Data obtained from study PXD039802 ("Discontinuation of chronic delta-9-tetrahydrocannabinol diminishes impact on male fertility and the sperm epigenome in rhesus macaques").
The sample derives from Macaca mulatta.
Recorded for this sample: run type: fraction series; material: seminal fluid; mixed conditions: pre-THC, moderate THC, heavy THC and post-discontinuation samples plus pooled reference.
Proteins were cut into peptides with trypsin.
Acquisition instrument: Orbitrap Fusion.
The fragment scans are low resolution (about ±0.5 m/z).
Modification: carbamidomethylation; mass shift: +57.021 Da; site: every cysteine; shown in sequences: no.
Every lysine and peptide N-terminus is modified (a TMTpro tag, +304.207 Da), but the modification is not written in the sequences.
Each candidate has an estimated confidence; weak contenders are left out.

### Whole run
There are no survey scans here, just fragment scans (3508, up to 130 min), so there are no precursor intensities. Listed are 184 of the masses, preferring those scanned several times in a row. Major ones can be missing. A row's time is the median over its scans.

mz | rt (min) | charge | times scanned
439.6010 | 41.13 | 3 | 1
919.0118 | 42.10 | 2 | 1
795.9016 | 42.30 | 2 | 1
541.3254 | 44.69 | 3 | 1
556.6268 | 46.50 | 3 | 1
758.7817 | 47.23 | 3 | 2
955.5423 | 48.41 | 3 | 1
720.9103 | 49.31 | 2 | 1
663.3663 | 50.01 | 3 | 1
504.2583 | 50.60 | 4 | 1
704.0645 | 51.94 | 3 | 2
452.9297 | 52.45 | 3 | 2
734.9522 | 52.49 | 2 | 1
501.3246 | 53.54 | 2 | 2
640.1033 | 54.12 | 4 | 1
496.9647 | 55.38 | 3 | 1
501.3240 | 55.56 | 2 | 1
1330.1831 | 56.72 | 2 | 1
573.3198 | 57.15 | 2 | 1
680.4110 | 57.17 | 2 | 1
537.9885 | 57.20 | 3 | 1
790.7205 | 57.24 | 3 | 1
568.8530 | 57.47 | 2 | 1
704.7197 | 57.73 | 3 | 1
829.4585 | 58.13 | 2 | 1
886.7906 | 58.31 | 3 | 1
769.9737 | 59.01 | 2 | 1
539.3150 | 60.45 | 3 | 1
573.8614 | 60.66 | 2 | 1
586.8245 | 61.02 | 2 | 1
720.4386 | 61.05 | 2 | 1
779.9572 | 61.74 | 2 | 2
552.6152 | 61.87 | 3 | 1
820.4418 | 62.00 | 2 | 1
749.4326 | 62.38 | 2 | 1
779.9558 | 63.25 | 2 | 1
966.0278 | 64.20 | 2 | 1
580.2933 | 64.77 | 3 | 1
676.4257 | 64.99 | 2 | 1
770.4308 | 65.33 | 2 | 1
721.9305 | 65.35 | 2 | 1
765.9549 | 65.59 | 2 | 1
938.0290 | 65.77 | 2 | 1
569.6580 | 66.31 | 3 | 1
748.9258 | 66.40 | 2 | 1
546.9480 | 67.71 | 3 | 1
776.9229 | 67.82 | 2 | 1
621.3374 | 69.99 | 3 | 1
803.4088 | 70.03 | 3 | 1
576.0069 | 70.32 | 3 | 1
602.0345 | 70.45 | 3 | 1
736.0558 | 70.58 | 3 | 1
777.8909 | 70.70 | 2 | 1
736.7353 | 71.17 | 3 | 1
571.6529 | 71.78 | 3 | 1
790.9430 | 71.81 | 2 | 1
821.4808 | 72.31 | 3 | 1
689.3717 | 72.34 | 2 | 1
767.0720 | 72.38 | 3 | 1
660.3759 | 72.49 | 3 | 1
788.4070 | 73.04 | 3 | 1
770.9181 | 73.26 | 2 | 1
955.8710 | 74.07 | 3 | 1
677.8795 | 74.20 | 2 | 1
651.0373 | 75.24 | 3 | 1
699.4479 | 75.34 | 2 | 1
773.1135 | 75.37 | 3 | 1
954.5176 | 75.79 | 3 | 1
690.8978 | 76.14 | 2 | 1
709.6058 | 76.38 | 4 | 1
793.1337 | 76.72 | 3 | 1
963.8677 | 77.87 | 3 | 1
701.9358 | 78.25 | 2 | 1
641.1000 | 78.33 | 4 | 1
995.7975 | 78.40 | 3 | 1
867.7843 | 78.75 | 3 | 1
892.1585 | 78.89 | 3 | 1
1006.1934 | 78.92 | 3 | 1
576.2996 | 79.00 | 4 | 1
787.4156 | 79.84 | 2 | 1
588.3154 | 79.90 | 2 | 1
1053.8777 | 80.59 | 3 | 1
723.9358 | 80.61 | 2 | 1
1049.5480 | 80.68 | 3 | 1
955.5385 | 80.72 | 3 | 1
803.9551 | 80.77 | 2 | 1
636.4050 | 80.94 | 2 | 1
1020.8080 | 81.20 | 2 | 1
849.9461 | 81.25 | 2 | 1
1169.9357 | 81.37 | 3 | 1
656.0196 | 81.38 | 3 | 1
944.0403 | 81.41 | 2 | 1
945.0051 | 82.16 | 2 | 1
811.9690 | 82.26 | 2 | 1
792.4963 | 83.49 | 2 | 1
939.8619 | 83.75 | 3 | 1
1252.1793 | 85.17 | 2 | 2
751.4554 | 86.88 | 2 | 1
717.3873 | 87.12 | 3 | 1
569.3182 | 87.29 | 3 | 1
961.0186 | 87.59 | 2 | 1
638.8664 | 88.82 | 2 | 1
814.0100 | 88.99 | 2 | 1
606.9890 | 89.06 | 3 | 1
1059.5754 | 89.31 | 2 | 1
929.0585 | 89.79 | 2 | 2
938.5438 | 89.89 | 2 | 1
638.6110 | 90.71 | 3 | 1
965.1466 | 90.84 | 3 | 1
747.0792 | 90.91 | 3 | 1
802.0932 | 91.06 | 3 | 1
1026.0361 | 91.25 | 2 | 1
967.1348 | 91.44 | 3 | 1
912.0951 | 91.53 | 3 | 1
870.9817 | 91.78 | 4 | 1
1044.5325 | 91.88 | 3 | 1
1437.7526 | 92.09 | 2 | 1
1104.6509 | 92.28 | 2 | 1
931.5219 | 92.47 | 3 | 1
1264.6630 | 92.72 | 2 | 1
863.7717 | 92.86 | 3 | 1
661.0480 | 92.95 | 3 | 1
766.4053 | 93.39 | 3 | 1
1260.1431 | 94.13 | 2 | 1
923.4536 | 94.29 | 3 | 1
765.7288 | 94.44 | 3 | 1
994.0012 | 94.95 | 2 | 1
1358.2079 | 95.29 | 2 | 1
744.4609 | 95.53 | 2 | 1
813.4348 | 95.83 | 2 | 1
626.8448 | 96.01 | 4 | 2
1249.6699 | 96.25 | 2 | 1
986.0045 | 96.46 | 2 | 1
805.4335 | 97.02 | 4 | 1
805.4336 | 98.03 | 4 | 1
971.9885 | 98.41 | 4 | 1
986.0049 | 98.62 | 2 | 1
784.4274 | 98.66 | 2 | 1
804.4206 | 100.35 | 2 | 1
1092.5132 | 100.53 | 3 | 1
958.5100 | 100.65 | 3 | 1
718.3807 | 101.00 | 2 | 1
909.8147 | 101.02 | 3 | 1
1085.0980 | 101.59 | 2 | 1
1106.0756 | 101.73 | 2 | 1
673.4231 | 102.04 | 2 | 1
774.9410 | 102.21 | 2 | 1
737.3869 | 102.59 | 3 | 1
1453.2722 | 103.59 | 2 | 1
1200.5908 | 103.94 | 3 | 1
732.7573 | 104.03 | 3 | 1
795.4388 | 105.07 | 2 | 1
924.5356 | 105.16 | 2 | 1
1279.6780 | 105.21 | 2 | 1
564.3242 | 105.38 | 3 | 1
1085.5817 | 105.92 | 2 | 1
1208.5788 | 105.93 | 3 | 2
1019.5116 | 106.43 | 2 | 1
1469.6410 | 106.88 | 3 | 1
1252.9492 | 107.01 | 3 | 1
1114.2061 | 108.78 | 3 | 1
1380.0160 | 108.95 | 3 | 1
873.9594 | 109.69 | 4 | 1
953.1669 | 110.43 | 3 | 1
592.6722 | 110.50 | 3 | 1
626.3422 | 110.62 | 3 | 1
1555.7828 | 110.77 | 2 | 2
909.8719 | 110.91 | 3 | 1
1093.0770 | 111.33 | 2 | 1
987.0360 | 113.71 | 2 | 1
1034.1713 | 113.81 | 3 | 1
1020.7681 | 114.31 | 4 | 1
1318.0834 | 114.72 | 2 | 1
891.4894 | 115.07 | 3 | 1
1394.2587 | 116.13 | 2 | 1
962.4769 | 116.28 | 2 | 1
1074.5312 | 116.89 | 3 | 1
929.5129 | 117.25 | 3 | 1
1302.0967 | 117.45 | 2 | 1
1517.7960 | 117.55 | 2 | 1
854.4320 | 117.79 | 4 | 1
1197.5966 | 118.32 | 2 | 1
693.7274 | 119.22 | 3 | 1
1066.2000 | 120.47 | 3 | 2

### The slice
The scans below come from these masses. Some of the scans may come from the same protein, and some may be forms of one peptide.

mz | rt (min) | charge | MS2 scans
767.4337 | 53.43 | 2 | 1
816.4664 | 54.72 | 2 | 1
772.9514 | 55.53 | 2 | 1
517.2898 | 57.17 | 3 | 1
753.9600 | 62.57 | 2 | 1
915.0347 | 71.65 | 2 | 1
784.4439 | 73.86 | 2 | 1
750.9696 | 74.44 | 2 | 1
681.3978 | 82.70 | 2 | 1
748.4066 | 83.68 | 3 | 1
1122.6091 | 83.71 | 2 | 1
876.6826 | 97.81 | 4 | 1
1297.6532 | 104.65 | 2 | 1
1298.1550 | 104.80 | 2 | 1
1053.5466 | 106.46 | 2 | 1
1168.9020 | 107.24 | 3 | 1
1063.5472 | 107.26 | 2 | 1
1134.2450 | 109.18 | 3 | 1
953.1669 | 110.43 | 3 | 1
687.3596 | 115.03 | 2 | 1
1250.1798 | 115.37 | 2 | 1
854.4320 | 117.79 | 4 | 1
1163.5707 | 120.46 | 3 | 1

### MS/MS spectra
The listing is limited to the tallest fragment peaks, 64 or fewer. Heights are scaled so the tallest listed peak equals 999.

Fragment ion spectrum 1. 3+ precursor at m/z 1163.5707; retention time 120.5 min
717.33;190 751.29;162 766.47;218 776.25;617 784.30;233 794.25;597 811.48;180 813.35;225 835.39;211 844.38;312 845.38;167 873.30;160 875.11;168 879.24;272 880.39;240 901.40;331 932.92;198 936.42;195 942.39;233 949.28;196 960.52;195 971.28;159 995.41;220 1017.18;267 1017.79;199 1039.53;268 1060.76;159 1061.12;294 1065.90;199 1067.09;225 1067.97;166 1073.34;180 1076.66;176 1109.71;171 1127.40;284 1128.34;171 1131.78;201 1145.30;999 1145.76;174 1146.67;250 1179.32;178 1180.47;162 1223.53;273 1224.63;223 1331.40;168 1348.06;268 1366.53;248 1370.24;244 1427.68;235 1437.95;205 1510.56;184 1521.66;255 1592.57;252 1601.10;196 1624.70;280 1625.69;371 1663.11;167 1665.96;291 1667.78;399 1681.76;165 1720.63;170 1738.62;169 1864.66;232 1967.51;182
Matched peaks:
ion	m/z
b4-H2O+	776.25
b4+	794.25
y13+	1625.69
b8+	1223.53
y7+	879.24
y23++	1348.06
b11+	1521.66
b18-H2O++	1146.67
b21++	1370.24
y13++	813.35
b8+ iso1	1224.63
b14++	932.92
b25++	1601.10
y14+	1738.62
b5-H2O+	873.30
What it could be:
  ESSWPQGFGQLTQLGMEQ(+0.98)HYELGEYIR (prob. 0.30)
  ESSWPQGFGQLTQ(+0.98)LGMEQHYELGEYIR (prob. 0.05)
These differ only in where the modification sits.
Protein: acid phosphatase (ACP3, F7FVP6), if the peptide is right

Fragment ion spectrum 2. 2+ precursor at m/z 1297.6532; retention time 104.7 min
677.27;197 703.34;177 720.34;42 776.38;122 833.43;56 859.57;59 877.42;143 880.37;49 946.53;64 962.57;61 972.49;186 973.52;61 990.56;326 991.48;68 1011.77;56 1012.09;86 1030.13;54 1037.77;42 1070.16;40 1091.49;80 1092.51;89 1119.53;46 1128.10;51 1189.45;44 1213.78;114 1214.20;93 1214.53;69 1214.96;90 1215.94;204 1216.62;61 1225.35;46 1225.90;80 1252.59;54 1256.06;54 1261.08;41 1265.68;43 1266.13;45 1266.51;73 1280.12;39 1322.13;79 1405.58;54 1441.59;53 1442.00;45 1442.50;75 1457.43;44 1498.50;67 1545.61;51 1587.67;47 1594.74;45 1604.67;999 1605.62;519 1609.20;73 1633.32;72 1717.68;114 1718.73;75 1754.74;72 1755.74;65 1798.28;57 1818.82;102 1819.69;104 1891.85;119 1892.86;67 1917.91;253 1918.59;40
Matched peaks:
ion	m/z
y14+	1604.67
y14+ iso1	1605.62
b7+	990.56
y17+	1917.91
b4+	677.27
b7-H2O+	972.49
y6+	703.34
b6+	877.42
b5+	776.38
b15+	1891.85
y15+	1717.68
y16+ iso1	1819.69
y16+	1818.82
y15+ iso1	1718.73
b7+ iso1	991.48
b15+ iso1	1892.86
a7+	962.57
b11+	1405.58
y14-NH3+	1587.67
y10+	1189.45
What it could be:
  LGSDVTLPCGTANWDAAVTWR (prob. 0.90)
Protein: Ciliary neurotrophic factor receptor subunit alpha (CNTFR, F7HC46)

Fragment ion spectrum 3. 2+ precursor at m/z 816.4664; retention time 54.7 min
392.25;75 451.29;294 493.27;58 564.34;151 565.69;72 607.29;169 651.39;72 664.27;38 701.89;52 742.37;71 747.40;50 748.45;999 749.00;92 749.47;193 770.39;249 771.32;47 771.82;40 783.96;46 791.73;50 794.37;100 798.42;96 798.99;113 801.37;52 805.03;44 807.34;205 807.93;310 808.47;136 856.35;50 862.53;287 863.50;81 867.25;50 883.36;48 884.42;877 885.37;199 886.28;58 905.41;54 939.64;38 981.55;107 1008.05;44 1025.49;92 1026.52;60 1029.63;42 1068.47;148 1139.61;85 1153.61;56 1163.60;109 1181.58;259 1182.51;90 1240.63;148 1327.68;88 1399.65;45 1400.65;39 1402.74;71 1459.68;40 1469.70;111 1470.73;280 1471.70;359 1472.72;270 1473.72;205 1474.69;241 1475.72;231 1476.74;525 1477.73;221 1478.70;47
Matched peaks:
ion	m/z
y4+	748.45
b5+	884.42
y1+	451.29
y5+	862.53
b8+	1181.58
b4+	770.39
prec-H2O++	807.34
b5+ iso1	885.37
b3+	607.29
y2+	564.34
y8+	1240.63
b7+	1068.47
b8-H2O+	1163.60
b6+	981.55
y6+	1025.49
b8+ iso1	1182.51
y7+	1139.61
y5+ iso1	863.50
b1+	392.25
y3+	651.39
a4+	742.37
y6+ iso1	1026.52
b2+	493.27
a8+	1153.61
a5+	856.35
b4+ iso1	771.32
What it could be:
  STNYNPSLK (prob. 0.99)
Protein: a variant or close relative of Anti-quaternary epitope monoclonal antibody heavy chain (F1D885)

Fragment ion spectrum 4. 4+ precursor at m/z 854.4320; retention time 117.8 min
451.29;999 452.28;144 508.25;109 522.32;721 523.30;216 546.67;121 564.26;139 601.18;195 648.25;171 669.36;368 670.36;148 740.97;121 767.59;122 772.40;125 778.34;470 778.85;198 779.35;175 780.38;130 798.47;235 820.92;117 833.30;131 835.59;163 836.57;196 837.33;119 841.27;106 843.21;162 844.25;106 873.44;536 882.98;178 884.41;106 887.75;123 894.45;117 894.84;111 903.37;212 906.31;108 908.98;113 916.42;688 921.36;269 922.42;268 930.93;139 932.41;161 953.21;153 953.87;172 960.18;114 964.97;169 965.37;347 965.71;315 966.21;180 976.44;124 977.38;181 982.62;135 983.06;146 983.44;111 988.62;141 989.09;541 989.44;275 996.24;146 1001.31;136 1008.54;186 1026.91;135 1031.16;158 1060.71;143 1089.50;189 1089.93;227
Matched peaks:
ion	m/z
y1+	451.29
y2+	522.32
y13++	873.44
b12++	778.34
y3+	669.36
y4+	798.47
y2+ iso1	523.30
y17++	1089.50
b7+	1008.54
y3+ iso1	670.36
y1+ iso1	452.28
y6+	982.62
What it could be:
  LTEMAASTQGNFDGNFESLDLAEFAK (prob. 0.99)
Protein: FUN14 domain-containing protein 2 (FUNDC2, Q7YRC0)

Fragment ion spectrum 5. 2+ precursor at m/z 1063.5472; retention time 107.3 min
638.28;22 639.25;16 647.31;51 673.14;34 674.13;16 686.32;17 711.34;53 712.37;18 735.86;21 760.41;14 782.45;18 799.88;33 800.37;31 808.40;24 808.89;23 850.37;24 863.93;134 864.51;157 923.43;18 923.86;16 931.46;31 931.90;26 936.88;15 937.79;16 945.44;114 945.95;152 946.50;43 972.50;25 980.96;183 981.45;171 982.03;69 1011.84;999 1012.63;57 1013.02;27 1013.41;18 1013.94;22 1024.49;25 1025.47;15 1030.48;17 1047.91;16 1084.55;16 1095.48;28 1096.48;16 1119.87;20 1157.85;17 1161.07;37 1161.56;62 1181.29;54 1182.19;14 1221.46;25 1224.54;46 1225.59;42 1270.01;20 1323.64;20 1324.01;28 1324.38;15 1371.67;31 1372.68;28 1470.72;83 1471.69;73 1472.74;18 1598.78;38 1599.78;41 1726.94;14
Matched peaks:
ion	m/z
b14++	980.96
b13++	945.95
b12++	863.93
b10+	1470.72
b10+ iso1	1471.69
b3+	647.31
b8+	1224.54
b8+ iso1	1225.59
b11+ iso1	1599.78
b11+	1598.78
b9+	1371.67
b7+	1095.48
b9+ iso1	1372.68
b6+	1024.49
y5-H2O+	638.28
b7+ iso1	1096.48
b6+ iso1	1025.47
What it could be:
  RADLTYAEFVQQYAF (prob. 0.99)
Protein: JmjC domain-containing protein 8 (JMJD8, F6VA76)

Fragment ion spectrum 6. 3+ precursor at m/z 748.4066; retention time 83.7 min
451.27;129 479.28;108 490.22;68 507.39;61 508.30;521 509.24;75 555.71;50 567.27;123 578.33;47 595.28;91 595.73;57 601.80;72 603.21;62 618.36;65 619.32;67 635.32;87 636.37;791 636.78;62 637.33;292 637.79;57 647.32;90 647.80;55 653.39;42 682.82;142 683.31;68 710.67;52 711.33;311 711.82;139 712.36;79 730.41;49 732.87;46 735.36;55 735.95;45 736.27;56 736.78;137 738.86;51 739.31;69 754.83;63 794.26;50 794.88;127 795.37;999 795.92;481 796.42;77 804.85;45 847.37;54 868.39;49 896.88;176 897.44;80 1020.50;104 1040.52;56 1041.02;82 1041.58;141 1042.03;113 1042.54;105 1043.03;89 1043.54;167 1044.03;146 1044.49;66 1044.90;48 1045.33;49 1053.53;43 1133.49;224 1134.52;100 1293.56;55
Matched peaks:
ion	m/z
b12-H2O++	795.37
y3+	636.37
y2+	508.30
b10++	711.33
b7+	1133.49
b14++	896.88
b9++	682.82
y1+	451.27
b7++	567.27
b6+	1020.50
b7+ iso1	1134.52
b8++	647.32
y2+ iso1	509.24
y3-NH3+	619.32
y3-H2O+	618.36
b11++	754.83
b8+	1293.56
y8++	555.71
b13++	868.39
What it could be:
  LIQDDMICAGSVQGK (prob. 0.99)
Protein: Peptidase S1 domain-containing protein (A0A5F7Z7S8)

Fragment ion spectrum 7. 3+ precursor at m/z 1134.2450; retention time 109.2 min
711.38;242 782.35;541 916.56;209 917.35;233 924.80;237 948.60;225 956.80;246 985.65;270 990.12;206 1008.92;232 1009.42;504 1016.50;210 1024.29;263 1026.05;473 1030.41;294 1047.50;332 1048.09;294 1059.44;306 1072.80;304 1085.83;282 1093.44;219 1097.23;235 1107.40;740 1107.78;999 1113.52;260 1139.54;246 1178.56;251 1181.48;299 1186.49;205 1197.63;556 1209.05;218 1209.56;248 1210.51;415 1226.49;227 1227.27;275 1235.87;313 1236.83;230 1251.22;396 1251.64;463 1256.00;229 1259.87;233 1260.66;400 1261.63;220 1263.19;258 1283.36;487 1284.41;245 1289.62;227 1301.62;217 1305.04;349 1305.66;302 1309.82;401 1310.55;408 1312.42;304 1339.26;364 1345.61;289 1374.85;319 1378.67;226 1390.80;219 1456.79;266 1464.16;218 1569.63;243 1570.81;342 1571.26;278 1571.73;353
Matched peaks:
ion	m/z
y7+	782.35
y9+	1009.42
b21++	1309.82
b9+	1260.66
b22++	1345.61
b7-H2O+	985.65
b11+	1456.79
y11+	1209.56
y14+	1569.63
y6+	711.38
b9+ iso1	1261.63
b6+	916.56
What it could be:
  SQIAIVSQEPVLFNCSIAENIAYGDNSR as its M+1 isotope (prob. 0.85)
Protein: ATP-binding cassette sub-family B member 5 (ABCB5, F7CIT5)

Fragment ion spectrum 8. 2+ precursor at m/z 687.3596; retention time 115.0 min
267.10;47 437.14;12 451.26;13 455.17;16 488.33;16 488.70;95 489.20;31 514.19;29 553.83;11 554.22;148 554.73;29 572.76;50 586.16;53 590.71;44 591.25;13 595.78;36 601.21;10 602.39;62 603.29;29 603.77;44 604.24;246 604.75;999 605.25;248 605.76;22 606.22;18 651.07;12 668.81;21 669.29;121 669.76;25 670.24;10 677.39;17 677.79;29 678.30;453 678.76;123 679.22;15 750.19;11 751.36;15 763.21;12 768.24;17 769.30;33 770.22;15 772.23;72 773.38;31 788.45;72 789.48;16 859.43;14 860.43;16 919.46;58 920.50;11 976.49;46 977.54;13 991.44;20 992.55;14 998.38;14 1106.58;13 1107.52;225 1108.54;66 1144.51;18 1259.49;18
Matched peaks:
ion	m/z
prec-H2O++	678.30
b8+	1107.52
y7+	772.23
b5+	788.45
b8+ iso1	1108.54
b3+	602.39
b6+	919.46
y5+	586.16
y2+	267.10
b7+	976.49
b2+	489.20
y7+ iso1	773.38
b3+ iso1	603.29
b5+ iso1	789.48
y4+	455.17
b7+ iso1	977.54
b6+ iso1	920.50
What it could be:
  ALIGEMGMTF (prob. 0.99)
Protein: N-acetylglucosamine-6-sulfatase (GNS, A0A1D5QTV5)

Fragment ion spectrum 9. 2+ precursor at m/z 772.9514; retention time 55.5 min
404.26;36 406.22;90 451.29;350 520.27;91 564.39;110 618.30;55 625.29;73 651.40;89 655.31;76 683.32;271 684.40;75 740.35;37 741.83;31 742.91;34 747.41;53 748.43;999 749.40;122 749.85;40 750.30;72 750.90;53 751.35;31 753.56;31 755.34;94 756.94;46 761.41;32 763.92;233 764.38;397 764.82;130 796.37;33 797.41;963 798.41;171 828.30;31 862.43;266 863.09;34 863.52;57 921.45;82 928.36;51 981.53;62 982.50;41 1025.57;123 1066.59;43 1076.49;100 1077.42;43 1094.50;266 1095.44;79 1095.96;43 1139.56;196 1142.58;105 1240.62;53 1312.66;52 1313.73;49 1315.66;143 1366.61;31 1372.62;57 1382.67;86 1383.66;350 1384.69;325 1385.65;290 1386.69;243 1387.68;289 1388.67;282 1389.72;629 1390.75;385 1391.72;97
Compared with scan 3, the neutral mass is about 87.03 Da lighter. The peaks in common include that scan's y1+, y2+, y3+, y4+, y5+, y6+ and y7+. Shifted by that mass: scan 3's b2+ to 406.22 (b1+ here), b3+ to 520.27 (b2+ here), b4+ to 683.32 (b3+ here), b5+ to 797.41 (b4+ here), b7+ to 981.53 (b6+ here).
Matched peaks:
ion	m/z
y4+	748.43
b4+	797.41
prec-H2O++	764.38
y1+	451.29
b3+	683.32
y5+	862.43
b7+	1094.50
y7+	1139.56
b4+ iso1	798.41
y6+	1025.57
y4+ iso1	749.40
y2+	564.39
b7-H2O+	1076.49
b2+	520.27
b1+	406.22
y3+	651.40
b7+ iso1	1095.44
a3+	655.31
b3+ iso1	684.40
b6+	981.53
a7+	1066.59
b6+ iso1	982.50
What it could be:
  TNYNPSLK (prob. 0.99)
Protein: a variant or close relative of Anti-quaternary epitope monoclonal antibody heavy chain (F1D885)

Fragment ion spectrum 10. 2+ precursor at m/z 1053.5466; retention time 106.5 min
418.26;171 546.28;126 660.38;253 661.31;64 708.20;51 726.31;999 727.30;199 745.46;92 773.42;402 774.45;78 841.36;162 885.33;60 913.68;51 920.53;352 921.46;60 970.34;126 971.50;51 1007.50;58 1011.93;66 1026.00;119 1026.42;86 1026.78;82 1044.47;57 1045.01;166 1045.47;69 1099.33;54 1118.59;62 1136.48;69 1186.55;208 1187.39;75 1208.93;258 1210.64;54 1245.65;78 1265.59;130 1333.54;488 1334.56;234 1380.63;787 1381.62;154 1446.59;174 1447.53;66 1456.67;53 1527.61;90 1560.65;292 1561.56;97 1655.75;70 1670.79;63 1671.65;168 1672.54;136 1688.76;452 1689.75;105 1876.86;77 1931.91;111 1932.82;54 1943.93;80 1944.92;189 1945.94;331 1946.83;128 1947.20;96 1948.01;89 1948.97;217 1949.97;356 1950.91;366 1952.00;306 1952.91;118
Matched peaks:
ion	m/z
y5+	726.31
b9+	1380.63
y10+	1333.54
y13+	1688.76
b4+	773.42
b5+	920.53
y12+	1560.65
b3+	660.38
y10+ iso1	1334.56
y9+	1186.55
y5+ iso1	727.30
y11+	1446.59
b1+	418.26
y13-NH3+	1671.65
y6+	841.36
b9+ iso1	1381.62
y13-NH3+ iso1	1672.54
b8+	1265.59
b2+	546.28
y7+	970.34
b13+	1931.91
y13+ iso1	1689.75
y12+ iso1	1561.56
a4+	745.46
b10+	1527.61
b4+ iso1	774.45
y9+ iso1	1187.39
b11+	1655.75
b7+	1136.48
y11+ iso1	1447.53
b3+ iso1	661.31
y13-H2O+	1670.79
b7-H2O+	1118.59
b5+ iso1	921.46
b6+	1007.50
prec-H2O++	1044.47
y8+	1099.33
b13+ iso1	1932.82
y5-H2O+	708.20
y7+ iso1	971.50
What it could be:
  IQNIFSEEDFQLYR (prob. 0.99)
Protein: Fe2OG dioxygenase domain-containing protein (EGK_09130, G7NHI1)

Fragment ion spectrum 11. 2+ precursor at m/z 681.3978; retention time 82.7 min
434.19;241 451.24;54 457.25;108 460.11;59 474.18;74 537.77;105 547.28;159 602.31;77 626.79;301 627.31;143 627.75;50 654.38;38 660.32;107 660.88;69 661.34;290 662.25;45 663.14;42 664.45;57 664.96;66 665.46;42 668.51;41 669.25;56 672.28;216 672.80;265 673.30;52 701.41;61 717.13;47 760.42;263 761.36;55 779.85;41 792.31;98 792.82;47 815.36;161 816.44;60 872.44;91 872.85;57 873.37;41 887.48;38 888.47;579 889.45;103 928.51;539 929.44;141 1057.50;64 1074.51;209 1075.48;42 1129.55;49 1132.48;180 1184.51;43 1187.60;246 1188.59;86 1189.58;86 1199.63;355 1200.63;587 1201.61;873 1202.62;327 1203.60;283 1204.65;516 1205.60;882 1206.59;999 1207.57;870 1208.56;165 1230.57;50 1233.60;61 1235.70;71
Matched peaks:
ion	m/z
b5+	888.47
y7+	928.51
b3+	661.34
b4+	760.42
b7+	1187.60
b1+	434.19
prec-H2O++	672.28
b6+	1074.51
y6+	815.36
b2+	547.28
y7+ iso1	929.44
y3-NH3+	457.25
b5+ iso1	889.45
b7+ iso1	1188.59
y4+	602.31
y3+	474.18
b6-NH3+	1057.50
y5+	701.41
y6+ iso1	816.44
b4+ iso1	761.36
b3+ iso1	662.25
b6+ iso1	1075.48
What it could be:
  ELNVQWLR (prob. 0.99)
Protein: ATP-binding cassette sub-family B member 5 (ABCB5, F7CIT5)

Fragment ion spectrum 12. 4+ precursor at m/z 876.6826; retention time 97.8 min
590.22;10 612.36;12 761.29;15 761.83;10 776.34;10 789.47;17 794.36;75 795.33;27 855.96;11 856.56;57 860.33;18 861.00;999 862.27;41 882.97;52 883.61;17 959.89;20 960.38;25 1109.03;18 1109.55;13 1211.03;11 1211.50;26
Matched peaks:
ion	m/z
b4+	794.36
b4+ iso1	795.33
What it could be:
  ESSWPQGFGQLTQLGM(+15.99)EQHYELGEYIR (prob. 0.60)
Protein: acid phosphatase (ACP3, F7FVP6), if the peptide is right

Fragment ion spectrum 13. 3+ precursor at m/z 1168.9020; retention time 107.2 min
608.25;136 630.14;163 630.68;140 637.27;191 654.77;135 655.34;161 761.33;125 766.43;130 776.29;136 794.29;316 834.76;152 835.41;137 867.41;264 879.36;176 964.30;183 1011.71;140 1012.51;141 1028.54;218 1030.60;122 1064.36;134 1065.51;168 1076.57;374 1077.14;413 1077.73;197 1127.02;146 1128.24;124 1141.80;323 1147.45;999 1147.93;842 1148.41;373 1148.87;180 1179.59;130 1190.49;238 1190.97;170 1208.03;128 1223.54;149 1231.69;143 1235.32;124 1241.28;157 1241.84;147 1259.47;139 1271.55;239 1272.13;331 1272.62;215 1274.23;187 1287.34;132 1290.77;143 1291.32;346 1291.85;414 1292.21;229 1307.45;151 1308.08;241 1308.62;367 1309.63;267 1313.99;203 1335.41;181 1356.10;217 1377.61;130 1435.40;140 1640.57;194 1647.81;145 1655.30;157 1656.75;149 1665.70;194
Matched peaks:
ion	m/z
b7+	1076.57
b4+	794.29
y23++	1356.10
y13+	1640.57
b26++	1665.70
y5+	637.27
y7+	879.36
y10+ or y22++	1307.45
b8+	1223.54
b19++	1231.69
b4-H2O+	776.29
b3+	608.25
b21++	1377.61
y9+	1179.59
y19+++ or b11++	761.33
What it could be:
  ESSWPQGFGQLTQLGM(+15.99)EQHYELGEYIR as its M+1 isotope (prob. 0.70)
Protein: acid phosphatase (ACP3, F7FVP6), if the peptide is right

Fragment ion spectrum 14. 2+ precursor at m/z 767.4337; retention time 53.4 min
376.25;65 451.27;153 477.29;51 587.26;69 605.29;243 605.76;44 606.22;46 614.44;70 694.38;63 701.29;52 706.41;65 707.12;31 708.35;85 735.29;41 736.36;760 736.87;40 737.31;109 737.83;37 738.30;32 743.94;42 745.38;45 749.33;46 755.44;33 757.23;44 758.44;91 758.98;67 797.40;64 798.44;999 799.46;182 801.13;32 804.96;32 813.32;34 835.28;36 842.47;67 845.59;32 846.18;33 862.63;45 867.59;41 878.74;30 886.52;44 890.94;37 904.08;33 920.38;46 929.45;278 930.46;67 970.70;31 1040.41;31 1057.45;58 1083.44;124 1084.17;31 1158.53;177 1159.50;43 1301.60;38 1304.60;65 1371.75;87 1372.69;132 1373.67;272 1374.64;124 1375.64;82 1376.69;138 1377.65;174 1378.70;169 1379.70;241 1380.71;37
Matched peaks:
ion	m/z
y4+	798.44
b4+	736.36
y5+	929.45
b3+	605.29
y4+ iso1	799.46
y7+	1158.53
y1+	451.27
b7+	1083.44
prec-H2O++	758.44
a4+	708.35
y2+	614.44
b3-H2O+	587.26
y5+ iso1	930.46
b1+	376.25
y6+	1057.45
y3+	701.29
b2+	477.29
b6+	920.38
y7+ iso1	1159.50
y6-NH3+	1040.41
What it could be:
  ATQMPSYK (prob. 0.99)
Protein: acid phosphatase (ACP3, F7FVP6)

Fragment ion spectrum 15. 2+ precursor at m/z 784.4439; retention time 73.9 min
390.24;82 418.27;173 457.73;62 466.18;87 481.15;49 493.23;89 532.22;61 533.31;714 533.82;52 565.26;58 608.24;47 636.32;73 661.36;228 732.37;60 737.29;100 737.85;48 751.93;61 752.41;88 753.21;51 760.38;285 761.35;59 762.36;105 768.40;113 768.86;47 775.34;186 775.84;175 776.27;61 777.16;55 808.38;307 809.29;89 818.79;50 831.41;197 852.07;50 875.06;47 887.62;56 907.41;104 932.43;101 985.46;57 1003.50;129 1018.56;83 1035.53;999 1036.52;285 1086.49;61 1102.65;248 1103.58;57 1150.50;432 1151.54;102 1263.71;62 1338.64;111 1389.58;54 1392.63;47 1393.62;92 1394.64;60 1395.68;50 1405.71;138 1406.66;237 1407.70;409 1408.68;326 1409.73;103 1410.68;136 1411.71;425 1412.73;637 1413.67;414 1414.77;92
Matched peaks:
ion	m/z
y9+	1035.53
b2+	533.31
y10+	1150.50
y7+	808.38
y9+ iso1	1036.52
b4+	760.38
b8+	1102.65
b3+	661.36
b5+	831.41
prec-H2O++	775.34
b1+	418.27
b7+	1003.50
y8+	907.41
y10+ iso1	1151.54
b6+	932.43
y6+	737.29
b10+	1393.62
y7+ iso1	809.29
y3+	466.18
y9-NH3+	1018.56
a1+	390.24
y5+	636.32
b10+ iso1	1394.64
a4+	732.37
b4+ iso1	761.35
y4+	565.26
b7-H2O+	985.46
b8+ iso1	1103.58
What it could be:
  LDQVATAVYQR (prob. 0.99)
Protein: IZUMO family member 4 (IZUMO4, F6RDJ1)

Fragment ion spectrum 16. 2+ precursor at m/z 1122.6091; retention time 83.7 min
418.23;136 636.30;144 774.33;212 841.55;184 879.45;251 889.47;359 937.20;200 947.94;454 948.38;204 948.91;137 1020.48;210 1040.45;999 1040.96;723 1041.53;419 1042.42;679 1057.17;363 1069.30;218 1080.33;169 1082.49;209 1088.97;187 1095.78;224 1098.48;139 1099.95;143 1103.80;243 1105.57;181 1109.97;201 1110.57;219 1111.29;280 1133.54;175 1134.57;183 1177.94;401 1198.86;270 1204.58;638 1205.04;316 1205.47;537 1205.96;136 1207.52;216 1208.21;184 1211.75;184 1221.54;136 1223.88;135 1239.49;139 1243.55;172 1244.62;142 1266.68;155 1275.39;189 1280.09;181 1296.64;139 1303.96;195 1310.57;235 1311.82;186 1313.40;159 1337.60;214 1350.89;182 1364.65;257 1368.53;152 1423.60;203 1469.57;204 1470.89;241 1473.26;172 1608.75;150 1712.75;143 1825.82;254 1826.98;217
Matched peaks:
ion	m/z
b5+	889.47
b9+	1364.65
y14+	1825.82
y6+	879.45
y8+	1110.57
y14+ iso1	1826.98
b4+	774.33
b6+	1020.48
y11+	1469.57
a7+	1105.57
b7+	1133.54
y3+	636.30
y13+	1712.75
b1+	418.23
What it could be:
  LIQDDMICAGSVQGK as its M+1 isotope (prob. 0.99)
Protein: Peptidase S1 domain-containing protein (A0A5F7Z7S8)

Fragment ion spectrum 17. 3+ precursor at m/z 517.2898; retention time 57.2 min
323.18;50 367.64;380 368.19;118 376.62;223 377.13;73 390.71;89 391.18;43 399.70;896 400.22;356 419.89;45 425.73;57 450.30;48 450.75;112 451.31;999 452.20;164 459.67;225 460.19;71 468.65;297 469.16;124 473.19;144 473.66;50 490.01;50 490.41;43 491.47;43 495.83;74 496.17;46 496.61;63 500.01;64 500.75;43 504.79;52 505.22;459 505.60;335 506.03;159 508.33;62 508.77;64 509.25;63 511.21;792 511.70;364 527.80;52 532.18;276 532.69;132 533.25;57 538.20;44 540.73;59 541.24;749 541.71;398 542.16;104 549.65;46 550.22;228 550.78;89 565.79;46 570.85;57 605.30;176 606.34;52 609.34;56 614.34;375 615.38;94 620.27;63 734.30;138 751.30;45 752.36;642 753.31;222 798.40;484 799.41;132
Relative to scan 14, this peptide measures about 15.99 Da heavier. Shared peaks include scan 14's b3+, y1+, y2+ and y4+. Shifted by that mass: scan 14's b4+ to 752.36.
Matched peaks:
ion	m/z
y1+	451.31
y4++	399.70
prec-H2O+++	511.21
b7-H2O++	541.24
b4+	752.36
y4+	798.40
b4-H2O++	367.64
y2+	614.34
b6++	468.65
b7++	550.22
b6-H2O++	459.67
b4++	376.62
b4+ iso1	753.31
b3+	605.30
y1+ iso1	452.20
y5++	473.19
y4+ iso1	799.41
y2+ iso1	615.38
y4-H2O++	390.71
b3+ iso1	606.34
What it could be:
  ATQM(+15.99)PSYK (prob. 0.95)
Protein: acid phosphatase (ACP3, F7FVP6)

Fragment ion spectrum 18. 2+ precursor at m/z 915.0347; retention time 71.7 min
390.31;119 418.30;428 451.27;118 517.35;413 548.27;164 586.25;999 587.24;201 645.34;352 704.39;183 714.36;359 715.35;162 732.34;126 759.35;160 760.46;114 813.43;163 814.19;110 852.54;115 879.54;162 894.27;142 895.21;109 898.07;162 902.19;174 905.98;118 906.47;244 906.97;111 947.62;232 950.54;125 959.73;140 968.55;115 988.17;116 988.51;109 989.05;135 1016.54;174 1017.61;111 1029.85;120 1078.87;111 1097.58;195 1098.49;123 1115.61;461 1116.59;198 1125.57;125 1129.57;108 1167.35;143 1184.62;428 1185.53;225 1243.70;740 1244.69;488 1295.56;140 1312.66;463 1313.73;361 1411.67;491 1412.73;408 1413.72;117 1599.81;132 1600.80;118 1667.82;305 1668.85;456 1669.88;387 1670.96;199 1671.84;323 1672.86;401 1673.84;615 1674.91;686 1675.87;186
Matched peaks: none
What it could be: not identified

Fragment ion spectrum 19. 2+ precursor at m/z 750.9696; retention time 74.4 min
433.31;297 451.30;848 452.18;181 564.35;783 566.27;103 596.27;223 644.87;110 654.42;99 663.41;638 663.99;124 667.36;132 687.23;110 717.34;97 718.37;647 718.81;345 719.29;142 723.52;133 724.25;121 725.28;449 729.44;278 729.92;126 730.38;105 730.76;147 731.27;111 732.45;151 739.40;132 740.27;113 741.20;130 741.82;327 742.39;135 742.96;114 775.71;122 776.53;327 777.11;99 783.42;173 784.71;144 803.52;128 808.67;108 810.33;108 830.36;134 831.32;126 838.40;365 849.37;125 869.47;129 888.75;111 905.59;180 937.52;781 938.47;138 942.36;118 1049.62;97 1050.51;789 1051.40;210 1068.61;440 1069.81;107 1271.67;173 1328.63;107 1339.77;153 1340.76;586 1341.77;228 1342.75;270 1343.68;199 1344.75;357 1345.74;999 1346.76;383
Matched peaks:
ion	m/z
y1+	451.30
b6+	1050.51
y2+	564.35
b5+	937.52
y3+	663.41
b3+	725.28
y6+	1068.61
b4+	838.40
y4+	776.53
prec-H2O++	741.82
b1+ or y1-H2O+	433.31
b2+	596.27
b6+ iso1	1051.40
y1+ iso1	452.18
y5+	905.59
b5+ iso1	938.47
What it could be:
  QYEIVIK (prob. 0.99)
Protein: Inter-alpha-trypsin inhibitor heavy chain H1 (ITIH1, F7GAT9)

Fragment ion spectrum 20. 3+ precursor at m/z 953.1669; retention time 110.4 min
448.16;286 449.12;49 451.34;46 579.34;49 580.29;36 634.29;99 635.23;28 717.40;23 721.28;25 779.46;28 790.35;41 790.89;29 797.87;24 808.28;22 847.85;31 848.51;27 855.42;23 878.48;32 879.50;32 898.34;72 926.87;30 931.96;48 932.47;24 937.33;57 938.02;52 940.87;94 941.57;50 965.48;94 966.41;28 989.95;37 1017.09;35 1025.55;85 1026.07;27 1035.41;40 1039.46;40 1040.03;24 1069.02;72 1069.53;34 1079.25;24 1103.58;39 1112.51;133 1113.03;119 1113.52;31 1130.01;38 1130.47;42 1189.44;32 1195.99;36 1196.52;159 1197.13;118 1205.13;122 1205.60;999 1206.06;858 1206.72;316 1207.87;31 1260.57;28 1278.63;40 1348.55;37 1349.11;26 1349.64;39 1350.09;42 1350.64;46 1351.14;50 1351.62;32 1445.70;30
Matched peaks:
ion	m/z
b16++	1205.60
y4+	448.16
b16-H2O++	1196.52
b15++	1112.51
y5+	634.29
b6+	965.48
b13++	1025.55
b14++	1069.02
y8+	937.33
y4+ iso1	449.12
b9+	1278.63
y5+ iso1	635.23
b6+ iso1	966.41
b9-H2O+	1260.57
y6+	721.28
b4+	717.40
y7+	808.28
What it could be:
  SPIDTFPTDPIKESSWPQGF (prob. 0.99)
Protein: acid phosphatase (ACP3, F7FVP6)

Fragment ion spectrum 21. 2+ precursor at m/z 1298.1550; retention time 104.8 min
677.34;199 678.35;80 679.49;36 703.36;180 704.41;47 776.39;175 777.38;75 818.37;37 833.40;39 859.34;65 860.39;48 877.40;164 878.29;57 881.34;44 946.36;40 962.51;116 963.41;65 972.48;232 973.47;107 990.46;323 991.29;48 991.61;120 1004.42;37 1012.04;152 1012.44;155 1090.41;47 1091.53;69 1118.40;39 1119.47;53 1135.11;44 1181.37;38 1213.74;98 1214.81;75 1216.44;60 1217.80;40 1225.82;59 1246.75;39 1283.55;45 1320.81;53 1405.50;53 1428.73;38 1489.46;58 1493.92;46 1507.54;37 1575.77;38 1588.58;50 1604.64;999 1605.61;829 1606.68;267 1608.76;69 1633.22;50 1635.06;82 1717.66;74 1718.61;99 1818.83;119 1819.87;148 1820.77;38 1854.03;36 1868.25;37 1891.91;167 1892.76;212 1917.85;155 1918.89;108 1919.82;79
Matched peaks:
ion	m/z
y14+	1604.64
y14+ iso1	1605.61
b7+	990.46
b7-H2O+	972.48
b15+ iso1	1892.76
b4+	677.34
y6+	703.36
b5+	776.39
b15+	1891.91
b6+	877.40
y17+	1917.85
y16+ iso1	1819.87
y16+	1818.83
a7+	962.51
y17+ iso1	1918.89
b7-H2O+ iso1	973.47
b4+ iso1	678.35
b5+ iso1	777.38
y15+	1717.66
b6+ iso1	878.29
b7+ iso1	991.29
y6+ iso1	704.41
y9+	1118.40
y8+	1004.42
y7+	818.37
y13+	1507.54
What it could be:
  LGSDVTLPCGTANWDAAVTWR as its M+1 isotope (prob. 0.99)
Protein: Ciliary neurotrophic factor receptor subunit alpha (CNTFR, F7HC46)

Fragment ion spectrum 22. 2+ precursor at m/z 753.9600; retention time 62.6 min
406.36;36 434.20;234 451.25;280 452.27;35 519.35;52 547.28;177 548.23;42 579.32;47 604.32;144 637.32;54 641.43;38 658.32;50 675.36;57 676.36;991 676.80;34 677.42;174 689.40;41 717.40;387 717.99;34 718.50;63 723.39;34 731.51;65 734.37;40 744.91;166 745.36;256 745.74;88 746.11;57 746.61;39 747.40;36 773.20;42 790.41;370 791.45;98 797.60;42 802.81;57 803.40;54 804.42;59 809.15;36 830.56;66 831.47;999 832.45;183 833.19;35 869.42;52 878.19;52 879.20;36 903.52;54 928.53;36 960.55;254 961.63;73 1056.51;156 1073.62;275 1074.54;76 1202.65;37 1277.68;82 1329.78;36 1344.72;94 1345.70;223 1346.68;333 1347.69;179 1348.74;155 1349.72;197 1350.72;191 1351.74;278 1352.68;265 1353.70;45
Matched peaks:
ion	m/z
b5+	831.47
y3+	676.36
b4+	717.40
y4+	790.41
y1+	451.25
y7+	1073.62
y6+	960.55
b1+	434.20
b5+ iso1	832.45
b2+	547.28
prec-H2O++	744.91
b7+	1056.51
b3+	604.32
y4+ iso1	791.45
y7+ iso1	1074.54
y6+ iso1	961.63
y5+	903.52
a5+	803.40
a2+	519.35
y3-H2O+	658.32
y2+	579.32
b2+ iso1	548.23
a4+	689.40
b6+	928.53
What it could be:
  ELGLNPQK (prob. 0.99)
Protein: Acetyl-CoA acetyltransferase 2 (ACAT2, F6TAZ6)

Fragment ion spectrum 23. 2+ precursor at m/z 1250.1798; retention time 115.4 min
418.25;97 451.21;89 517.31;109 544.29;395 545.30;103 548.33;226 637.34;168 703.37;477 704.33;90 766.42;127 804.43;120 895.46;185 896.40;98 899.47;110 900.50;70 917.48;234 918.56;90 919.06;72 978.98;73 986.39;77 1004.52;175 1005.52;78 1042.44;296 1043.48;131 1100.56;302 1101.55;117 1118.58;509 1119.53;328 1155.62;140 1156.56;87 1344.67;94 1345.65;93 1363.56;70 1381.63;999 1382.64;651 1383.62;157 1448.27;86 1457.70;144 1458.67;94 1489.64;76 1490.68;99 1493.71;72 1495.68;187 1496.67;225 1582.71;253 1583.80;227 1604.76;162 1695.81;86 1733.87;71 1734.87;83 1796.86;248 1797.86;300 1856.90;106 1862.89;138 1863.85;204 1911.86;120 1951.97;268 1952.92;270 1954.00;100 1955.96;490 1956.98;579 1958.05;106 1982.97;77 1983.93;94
Matched peaks:
ion	m/z
y8+	1381.63
y8+ iso1	1382.64
b8+	1118.58
b4+	703.37
b8+ iso1	1119.53
b8-H2O+	1100.56
y12+ iso1	1797.86
y5+	1042.44
y10+	1582.71
y12+	1796.86
b6+	917.48
y10+ iso1	1583.80
y9+	1495.68
y4+	895.46
b7+	1004.52
y2+	637.34
b12+	1604.76
b11+	1457.70
y6+	1155.62
b14+	1862.89
y5+ iso1	1043.48
y3+	766.42
y13+	1911.86
b5+	804.43
b6-H2O+	899.47
b2+	517.31
y4+ iso1	896.40
b1+	418.25
y14+ iso1	1983.93
b11+ iso1	1458.67
b10+	1344.67
b10+ iso1	1345.65
b6+ iso1	918.56
b4+ iso1	704.33
y1+	451.21
y6+ iso1	1156.56
y11+	1695.81
b13+ iso1	1734.87
b7+ iso1	1005.52
y14+	1982.97
b7-H2O+	986.39
b13+	1733.87
y8-H2O+	1363.56
What it could be:
  IVADTLSNPELFEEWK (prob. 0.90)
Protein: Aspartate aminotransferase (GOT1, H9EVG6)

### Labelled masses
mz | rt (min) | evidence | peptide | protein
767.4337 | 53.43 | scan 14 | ATQMPSYK | ACP3
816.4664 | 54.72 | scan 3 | STNYNPSLK | a variant or close relative of Anti-quaternary epitope monoclonal antibody heavy chain (F1D885)
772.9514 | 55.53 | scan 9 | TNYNPSLK | a variant or close relative of Anti-quaternary epitope monoclonal antibody heavy chain (F1D885)
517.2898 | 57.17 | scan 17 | ATQM(+15.99)PSYK | ACP3
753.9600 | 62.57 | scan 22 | ELGLNPQK | ACAT2
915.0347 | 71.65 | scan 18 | unlabelled | -
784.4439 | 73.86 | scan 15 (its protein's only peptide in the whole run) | LDQVATAVYQR | IZUMO4 (rests on one peptide)
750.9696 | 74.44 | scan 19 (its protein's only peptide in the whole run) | QYEIVIK | ITIH1 (rests on one peptide)
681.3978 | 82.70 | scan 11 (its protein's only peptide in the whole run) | ELNVQWLR | ABCB5 (rests on one peptide)
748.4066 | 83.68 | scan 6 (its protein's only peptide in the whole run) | LIQDDMICAGSVQGK | Peptidase S1 domain-containing protein (A0A5F7Z7S8) (rests on one peptide)
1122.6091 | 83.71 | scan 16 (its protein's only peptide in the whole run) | LIQDDMICAGSVQGK as its M+1 isotope | Peptidase S1 domain-containing protein (A0A5F7Z7S8) (rests on one peptide)
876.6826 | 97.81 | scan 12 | ESSWPQGFGQLTQLGM(+15.99)EQHYELGEYIR (uncertain) | ACP3, if the peptide is right
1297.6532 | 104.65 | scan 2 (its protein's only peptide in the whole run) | LGSDVTLPCGTANWDAAVTWR | CNTFR (rests on one peptide)
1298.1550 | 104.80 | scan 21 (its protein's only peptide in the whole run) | LGSDVTLPCGTANWDAAVTWR as its M+1 isotope | CNTFR (rests on one peptide)
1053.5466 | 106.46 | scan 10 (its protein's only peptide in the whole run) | IQNIFSEEDFQLYR | Fe2OG dioxygenase domain-containing protein (G7NHI1) (rests on one peptide)
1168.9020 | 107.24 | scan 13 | ESSWPQGFGQLTQLGM(+15.99)EQHYELGEYIR as its M+1 isotope (uncertain) | ACP3, if the peptide is right
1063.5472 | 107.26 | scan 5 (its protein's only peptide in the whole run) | RADLTYAEFVQQYAF | JMJD8 (rests on one peptide)
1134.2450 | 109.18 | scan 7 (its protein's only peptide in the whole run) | SQIAIVSQEPVLFNCSIAENIAYGDNSR as its M+1 isotope | ABCB5 (rests on one peptide)
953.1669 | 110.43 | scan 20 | SPIDTFPTDPIKESSWPQGF | ACP3
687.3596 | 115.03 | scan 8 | ALIGEMGMTF | GNS
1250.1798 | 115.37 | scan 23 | IVADTLSNPELFEEWK | GOT1
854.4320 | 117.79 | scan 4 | LTEMAASTQGNFDGNFESLDLAEFAK | FUNDC2
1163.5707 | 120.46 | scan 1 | ESSWPQGFGQLTQLGMEQ(+0.98)HYELGEYIR (only a guess) | ACP3, if the peptide is right

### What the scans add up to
- Scans 3 and 9: 2 peptides of Anti-quaternary epitope monoclonal antibody heavy chain (F1D885) or of its close relatives.
- Scans 7 and 11: 2 peptides of ATP-binding cassette sub-family B member 5 (ABCB5, F7CIT5). These scans cover residues 1083-1118 of its 1257 residues.
- Scans 14, 17 and 20: 2 peptides of acid phosphatase (ACP3, F7FVP6). These scans cover residues 48-67 and 274-281 of its 418 residues. Scans 1, 12 and 13 may belong here too.